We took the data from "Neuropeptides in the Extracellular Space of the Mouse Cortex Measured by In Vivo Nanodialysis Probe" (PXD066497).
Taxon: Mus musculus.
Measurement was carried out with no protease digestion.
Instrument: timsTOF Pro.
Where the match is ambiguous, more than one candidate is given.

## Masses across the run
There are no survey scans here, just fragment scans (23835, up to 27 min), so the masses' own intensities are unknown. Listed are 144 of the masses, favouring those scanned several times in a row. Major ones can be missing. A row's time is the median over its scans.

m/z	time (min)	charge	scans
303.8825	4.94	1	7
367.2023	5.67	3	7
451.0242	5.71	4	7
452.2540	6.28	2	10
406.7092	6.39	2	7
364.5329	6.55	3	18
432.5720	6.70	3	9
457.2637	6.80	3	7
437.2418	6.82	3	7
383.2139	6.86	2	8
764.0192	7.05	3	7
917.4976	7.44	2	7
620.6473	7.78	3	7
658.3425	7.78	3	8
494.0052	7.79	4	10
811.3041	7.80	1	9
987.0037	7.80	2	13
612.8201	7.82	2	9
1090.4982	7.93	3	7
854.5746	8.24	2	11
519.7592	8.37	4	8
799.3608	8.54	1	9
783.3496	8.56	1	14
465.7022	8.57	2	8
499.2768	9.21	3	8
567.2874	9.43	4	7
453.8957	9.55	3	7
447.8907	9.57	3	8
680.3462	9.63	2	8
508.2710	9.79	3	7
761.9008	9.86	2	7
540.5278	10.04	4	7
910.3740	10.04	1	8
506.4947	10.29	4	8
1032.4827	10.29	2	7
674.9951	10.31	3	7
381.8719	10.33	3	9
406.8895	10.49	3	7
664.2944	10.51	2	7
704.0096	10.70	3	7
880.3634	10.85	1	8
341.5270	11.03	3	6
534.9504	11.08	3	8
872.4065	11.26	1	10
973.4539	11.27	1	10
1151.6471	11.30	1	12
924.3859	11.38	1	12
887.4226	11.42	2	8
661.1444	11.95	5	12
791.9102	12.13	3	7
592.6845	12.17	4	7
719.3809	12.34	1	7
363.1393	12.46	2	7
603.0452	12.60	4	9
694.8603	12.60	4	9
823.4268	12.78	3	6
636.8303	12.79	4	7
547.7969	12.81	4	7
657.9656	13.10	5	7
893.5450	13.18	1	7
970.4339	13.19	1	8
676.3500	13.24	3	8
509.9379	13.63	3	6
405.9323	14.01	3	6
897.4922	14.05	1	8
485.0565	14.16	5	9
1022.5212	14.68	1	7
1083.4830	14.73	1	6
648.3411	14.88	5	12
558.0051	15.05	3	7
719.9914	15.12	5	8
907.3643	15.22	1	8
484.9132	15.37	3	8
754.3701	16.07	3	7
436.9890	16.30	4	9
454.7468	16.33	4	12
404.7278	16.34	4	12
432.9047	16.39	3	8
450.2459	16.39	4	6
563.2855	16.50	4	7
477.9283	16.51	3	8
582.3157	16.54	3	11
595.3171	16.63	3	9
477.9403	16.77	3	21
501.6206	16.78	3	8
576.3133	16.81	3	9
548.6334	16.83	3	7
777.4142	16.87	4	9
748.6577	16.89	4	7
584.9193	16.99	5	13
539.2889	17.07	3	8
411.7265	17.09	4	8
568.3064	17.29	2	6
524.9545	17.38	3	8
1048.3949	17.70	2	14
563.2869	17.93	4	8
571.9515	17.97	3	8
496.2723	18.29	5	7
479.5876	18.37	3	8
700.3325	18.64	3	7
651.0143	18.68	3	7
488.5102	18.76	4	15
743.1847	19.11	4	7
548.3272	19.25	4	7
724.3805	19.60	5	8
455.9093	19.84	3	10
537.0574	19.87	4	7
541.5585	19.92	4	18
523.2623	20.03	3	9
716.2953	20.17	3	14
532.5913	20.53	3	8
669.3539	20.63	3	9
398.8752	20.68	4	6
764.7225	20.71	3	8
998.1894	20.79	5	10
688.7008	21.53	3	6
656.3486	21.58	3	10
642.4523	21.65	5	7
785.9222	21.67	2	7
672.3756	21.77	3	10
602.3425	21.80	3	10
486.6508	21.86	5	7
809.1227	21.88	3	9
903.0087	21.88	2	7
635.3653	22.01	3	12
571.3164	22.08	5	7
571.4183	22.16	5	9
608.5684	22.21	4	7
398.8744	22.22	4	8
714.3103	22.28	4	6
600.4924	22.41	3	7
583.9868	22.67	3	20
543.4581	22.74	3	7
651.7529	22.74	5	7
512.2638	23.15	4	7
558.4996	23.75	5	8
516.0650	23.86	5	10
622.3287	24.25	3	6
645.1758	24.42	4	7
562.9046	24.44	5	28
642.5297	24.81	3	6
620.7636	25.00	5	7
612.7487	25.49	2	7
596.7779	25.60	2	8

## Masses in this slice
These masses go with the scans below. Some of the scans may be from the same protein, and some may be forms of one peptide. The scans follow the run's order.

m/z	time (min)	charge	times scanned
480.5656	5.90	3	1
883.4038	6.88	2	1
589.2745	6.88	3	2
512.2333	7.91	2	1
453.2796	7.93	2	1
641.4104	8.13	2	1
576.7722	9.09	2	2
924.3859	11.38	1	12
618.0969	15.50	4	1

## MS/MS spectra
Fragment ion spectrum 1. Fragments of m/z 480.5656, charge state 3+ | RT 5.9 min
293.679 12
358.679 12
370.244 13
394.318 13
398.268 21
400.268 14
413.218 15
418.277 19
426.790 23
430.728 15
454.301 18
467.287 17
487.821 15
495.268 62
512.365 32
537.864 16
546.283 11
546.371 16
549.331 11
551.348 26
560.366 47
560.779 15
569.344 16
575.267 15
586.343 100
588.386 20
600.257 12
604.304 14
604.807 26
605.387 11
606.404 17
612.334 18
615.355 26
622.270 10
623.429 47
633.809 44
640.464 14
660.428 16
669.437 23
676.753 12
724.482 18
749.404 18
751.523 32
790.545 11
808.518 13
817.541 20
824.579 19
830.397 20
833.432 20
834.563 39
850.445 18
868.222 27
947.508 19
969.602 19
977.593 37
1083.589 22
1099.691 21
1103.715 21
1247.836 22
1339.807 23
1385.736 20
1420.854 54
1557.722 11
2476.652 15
Hits:
#1 SSGSSSPTHAKSAHV [0.90]
Peak annotations:
413.218 y4
604.807 y12^2
749.404 y7
833.432 y8-NH3
850.445 y8
947.508 y9

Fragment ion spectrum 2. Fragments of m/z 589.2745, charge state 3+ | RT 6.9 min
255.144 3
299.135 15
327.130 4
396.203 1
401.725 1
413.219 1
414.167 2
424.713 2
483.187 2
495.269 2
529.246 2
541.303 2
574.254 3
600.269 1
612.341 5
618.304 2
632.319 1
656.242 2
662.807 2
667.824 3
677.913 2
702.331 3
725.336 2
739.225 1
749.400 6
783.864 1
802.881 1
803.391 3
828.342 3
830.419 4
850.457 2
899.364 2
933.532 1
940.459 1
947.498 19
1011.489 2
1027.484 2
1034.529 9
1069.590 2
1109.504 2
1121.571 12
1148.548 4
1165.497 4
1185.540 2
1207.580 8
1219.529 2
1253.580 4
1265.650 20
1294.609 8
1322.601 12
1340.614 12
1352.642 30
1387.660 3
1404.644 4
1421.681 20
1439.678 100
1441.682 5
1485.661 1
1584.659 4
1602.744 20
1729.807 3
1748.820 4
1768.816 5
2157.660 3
Compared with scan 1, the neutral mass is about 326.13 Da heavier. The peaks in common include that scan's y4, y7, y8 and y9.
Hits:
#1 YYSSGSSSPTHAKSAHV [0.99]
Peak annotations:
255.144 y2
299.135 a2
327.130 b2
413.219 y4
414.167 b3
483.187 b4-H2O
541.303 y5
612.341 y6
667.824 y14-H2O^2
749.400 y7
850.457 y8
947.498 y9
1034.529 y10
1121.571 y11
1352.642 y14
1421.681 y15-H2O
1439.678 y15
1602.744 y16

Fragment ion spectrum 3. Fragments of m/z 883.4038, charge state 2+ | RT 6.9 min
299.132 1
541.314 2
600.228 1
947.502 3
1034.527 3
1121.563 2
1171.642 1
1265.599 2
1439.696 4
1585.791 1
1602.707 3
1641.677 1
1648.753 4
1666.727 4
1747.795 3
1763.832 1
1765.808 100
Same neutral mass as scan 2, in a different charge state and at about the same time. Recurring here: scan 2's y5, y9, y10, y11 and y15.
Hits:
#1 YYSSGSSSPTHAKSAHV [0.90]
Peak annotations:
541.314 y5
947.502 y9
1034.527 y10
1121.563 y11
1265.599 y13
1439.696 y15
1648.753 b16
1765.808 p

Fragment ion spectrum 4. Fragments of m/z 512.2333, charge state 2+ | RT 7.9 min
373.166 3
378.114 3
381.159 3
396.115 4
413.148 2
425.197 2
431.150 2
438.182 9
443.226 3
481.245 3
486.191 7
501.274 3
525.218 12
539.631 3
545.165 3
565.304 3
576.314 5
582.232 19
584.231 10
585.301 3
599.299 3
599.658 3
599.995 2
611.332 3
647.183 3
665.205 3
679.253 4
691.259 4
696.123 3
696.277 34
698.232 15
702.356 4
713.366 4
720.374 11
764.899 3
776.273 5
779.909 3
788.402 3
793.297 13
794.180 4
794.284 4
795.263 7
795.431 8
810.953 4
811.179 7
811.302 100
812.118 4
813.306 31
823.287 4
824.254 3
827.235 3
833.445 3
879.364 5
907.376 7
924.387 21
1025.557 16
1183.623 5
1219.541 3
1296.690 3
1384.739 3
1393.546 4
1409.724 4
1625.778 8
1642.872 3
Hits:
#1 VIDNGSGMCK [0.99]
Peak annotations:
381.159 y3
425.197 b4-NH3
438.182 y4
525.218 y5
582.232 y6
679.253 y7-NH3
696.277 y7
793.297 y8-H2O
794.284 y8-NH3
811.302 y8
924.387 y9

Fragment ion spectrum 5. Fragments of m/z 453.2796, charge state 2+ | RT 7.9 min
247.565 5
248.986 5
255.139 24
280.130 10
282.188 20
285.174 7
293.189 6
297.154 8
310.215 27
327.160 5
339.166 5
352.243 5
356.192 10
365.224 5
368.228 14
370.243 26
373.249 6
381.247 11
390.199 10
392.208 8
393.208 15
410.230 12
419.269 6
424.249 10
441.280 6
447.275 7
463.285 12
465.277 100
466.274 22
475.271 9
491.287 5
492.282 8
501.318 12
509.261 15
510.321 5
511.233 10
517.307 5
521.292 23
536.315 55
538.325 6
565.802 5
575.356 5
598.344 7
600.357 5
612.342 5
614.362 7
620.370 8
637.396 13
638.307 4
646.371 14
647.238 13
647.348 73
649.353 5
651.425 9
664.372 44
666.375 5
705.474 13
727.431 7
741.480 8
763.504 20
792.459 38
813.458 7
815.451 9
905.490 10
Hits:
#1 LKQAPLVH [0.99]
Peak annotations:
255.139 y2
297.154 QAP internal
368.228 y3
370.243 b3
381.247 APLV internal
424.249 b4-NH3
441.280 b4
465.277 y4
536.315 y5
538.325 b5
647.348 y6-NH3
651.425 b6
664.372 y6
792.459 y7

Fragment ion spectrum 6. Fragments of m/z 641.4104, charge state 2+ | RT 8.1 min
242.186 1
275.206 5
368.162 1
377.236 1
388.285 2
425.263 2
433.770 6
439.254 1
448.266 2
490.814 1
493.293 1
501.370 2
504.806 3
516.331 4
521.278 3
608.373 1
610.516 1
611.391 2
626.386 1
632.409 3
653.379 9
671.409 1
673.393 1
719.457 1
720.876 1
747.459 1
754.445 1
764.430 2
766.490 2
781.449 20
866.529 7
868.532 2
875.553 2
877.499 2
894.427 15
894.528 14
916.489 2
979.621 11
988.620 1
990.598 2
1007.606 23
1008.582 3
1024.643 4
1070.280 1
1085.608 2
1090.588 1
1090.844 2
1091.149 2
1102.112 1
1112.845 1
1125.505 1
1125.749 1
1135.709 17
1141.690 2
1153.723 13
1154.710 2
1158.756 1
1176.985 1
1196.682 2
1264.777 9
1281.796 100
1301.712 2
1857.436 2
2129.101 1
Hits:
#1 FIVRHQLLKK [0.90]
Peak annotations:
275.206 y2
388.285 y3
439.254 b7-NH3^2
501.370 y4
516.331 b4
632.409 p-H2O^2
653.379 b5
764.430 b6-NH3
766.490 y6
781.449 b6
866.529 a7
877.499 b7-NH3
894.528 b7
979.621 a8
990.598 b8-NH3
1007.606 b8
1135.709 b9

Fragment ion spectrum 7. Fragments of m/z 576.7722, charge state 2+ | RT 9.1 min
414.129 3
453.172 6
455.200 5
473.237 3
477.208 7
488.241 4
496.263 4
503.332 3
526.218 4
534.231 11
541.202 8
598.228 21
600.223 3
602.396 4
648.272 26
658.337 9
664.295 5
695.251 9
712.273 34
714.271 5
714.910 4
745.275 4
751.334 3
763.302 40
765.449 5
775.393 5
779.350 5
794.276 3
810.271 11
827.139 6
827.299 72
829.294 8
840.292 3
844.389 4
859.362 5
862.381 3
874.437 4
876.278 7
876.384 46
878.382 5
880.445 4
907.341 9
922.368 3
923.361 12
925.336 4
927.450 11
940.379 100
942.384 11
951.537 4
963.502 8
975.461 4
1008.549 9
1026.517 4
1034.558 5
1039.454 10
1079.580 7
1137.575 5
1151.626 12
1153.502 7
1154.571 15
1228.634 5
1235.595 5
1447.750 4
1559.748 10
Hits:
#1 LVIDNGSGM(+15.99)CK [0.99]
Peak annotations:
477.208 y5-CH4SO
534.231 y6-CH4SO
541.202 y5
598.228 y6
648.272 y7-CH4SO
695.251 y7-NH3
712.273 y7
763.302 y8-CH4SO
810.271 y8-NH3
827.299 y8
876.384 y9-CH4SO
922.368 y9-H2O
923.361 y9-NH3
940.379 y9
1039.454 y10

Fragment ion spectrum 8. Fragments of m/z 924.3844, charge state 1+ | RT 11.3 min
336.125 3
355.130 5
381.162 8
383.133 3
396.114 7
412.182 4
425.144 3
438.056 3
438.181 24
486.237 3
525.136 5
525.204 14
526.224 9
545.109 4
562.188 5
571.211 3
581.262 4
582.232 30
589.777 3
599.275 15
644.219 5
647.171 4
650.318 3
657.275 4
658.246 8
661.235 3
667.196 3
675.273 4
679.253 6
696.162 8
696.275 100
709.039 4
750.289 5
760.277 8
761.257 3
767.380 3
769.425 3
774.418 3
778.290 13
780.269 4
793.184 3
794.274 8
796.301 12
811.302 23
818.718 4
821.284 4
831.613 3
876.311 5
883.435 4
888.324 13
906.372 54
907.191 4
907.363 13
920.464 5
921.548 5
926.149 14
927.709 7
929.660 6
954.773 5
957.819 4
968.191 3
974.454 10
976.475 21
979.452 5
Against scan 4, the neutral mass is about 99.07 Da lighter. Recurring here: scan 4's y3, y4, y6, y7 and y8.
Hits:
#1 IDNGSGMCK [0.98]
Peak annotations:
381.162 y3
438.181 y4
526.224 b6-H2O
582.232 y6
658.246 b7-NH3
675.273 b7
679.253 y7-NH3
696.275 y7
760.277 b8-H2O
761.257 b8-NH3
794.274 y8-NH3
811.302 y8
906.372 p-H2O
907.363 p-NH3

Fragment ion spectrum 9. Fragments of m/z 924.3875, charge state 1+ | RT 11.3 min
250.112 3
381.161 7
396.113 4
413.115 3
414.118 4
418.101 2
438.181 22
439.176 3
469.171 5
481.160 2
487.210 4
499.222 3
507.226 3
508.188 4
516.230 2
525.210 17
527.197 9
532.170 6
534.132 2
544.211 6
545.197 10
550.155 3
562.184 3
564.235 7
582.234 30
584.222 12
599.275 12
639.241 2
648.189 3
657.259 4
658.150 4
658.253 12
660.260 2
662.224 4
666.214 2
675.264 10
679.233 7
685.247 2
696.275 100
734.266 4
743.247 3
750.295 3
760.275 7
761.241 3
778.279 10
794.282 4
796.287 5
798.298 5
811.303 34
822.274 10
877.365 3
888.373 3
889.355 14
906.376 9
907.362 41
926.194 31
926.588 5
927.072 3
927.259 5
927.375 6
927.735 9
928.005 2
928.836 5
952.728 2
The same precursor as scan 8 and at about the same time. Shared peaks include scan 8's b7, y3, y4, y6, y7 and y8.
Hits:
#1 IDNGSGMCK [0.99]
Peak annotations:
381.161 y3
438.181 y4
487.210 b5
508.188 y5-NH3
525.210 y5
582.234 y6
657.259 b7-H2O
658.253 b7-NH3
675.264 b7
696.275 y7
760.275 b8-H2O
778.279 b8
794.282 y8-NH3
811.303 y8
906.376 p-H2O
907.362 p-NH3

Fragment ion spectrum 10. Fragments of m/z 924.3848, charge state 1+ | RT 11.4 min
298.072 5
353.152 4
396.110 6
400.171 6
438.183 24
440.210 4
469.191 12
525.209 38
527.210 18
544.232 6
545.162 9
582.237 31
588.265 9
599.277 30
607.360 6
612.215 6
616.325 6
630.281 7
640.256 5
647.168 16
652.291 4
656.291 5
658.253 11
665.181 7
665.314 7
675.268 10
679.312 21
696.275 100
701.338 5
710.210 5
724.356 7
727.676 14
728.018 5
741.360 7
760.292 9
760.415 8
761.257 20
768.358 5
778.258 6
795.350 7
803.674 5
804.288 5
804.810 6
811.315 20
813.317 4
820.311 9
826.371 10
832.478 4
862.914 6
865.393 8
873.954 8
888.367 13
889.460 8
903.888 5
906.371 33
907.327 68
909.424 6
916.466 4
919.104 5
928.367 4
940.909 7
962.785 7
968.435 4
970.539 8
Same precursor as scan 8 and at about the same time. Recurring here: that scan's b7, y4, y6, y7 and y8.
Hits:
#1 IDNGSGMCK [0.98]
Peak annotations:
438.183 y4
525.209 y5
527.210 b6-NH3
544.232 b6
582.237 y6
658.253 b7-NH3
675.268 b7
696.275 y7
761.257 b8-NH3
811.315 y8
906.371 p-H2O

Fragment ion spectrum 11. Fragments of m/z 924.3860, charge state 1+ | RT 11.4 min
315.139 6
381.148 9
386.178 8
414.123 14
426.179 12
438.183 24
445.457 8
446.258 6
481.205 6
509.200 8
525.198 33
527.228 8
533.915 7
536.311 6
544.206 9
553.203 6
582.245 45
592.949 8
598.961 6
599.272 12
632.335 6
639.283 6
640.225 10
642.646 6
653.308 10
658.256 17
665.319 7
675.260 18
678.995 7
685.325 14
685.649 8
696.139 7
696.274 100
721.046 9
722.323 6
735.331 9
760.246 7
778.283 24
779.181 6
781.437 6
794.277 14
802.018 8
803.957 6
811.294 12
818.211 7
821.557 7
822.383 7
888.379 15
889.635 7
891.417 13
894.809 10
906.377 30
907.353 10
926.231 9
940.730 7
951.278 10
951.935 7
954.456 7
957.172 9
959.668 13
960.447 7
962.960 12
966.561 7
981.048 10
The same precursor as scan 10 and at about the same time. Recurring here: that scan's y4, y6 and y7.
Hits:
#1 IDNGSGMCK [0.90]
Peak annotations:
438.183 y4
582.245 y6
658.256 b7-NH3
696.274 y7
778.283 b8
794.277 y8-NH3
811.294 y8
906.377 p-H2O
907.353 p-NH3

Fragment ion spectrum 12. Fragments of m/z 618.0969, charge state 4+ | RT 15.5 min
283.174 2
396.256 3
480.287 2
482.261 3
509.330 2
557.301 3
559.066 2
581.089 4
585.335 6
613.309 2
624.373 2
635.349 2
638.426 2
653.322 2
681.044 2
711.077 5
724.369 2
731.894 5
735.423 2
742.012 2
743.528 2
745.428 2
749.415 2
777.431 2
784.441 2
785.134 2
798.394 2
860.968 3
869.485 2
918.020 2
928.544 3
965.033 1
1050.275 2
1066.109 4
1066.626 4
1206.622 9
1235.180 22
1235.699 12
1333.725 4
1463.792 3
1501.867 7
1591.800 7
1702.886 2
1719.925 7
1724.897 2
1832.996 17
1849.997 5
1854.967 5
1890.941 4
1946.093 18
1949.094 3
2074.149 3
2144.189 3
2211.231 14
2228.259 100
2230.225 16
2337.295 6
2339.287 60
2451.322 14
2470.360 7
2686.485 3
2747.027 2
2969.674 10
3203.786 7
Hits:
#1 (+42.01)-AQPGKILKEQKYDRQLRLWG [0.90]
Peak annotations:
283.174 PGK internal
396.256 PGKI internal
711.077 y17^3
731.894 y11^2
928.544 y7
965.033 y15-NH3^2
1066.109 y17^2
1206.622 y9
1235.180 p^2
1702.886 y13-NH3
1719.925 y13
1832.996 y14
1946.093 y15
2211.231 y18-NH3
2228.259 y18
2339.287 y19-NH3

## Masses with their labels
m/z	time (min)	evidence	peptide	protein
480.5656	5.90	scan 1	SSGSSSPTHAKSAHV	Cldn11
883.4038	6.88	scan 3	YYSSGSSSPTHAKSAHV	Cldn11
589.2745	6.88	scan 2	YYSSGSSSPTHAKSAHV	Cldn11
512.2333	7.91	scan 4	VIDNGSGMCK	Actg1
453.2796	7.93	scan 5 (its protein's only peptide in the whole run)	LKQAPLVH	Clta (rests on one peptide)
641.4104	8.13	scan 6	FIVRHQLLKK	Cox7c
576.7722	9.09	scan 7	LVIDNGSGM(+15.99)CK	Actg1
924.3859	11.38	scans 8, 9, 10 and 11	IDNGSGMCK	Actg1
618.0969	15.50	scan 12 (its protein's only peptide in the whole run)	(+42.01)-AQPGKILKEQKYDRQLRLWG	Nae1 (rests on one peptide)

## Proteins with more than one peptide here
- Scans 1, 2 and 3: 2 peptides of Claudin-11 (Cldn11, Q60771). These scans cover residues 191-207 of its 207 residues.
- Scans 4, 7, 8, 9, 10 and 11: 3 peptides of Actin, cytoplasmic 2 (Actg1, P63260). These scans cover residues 8-18 of its 375 residues.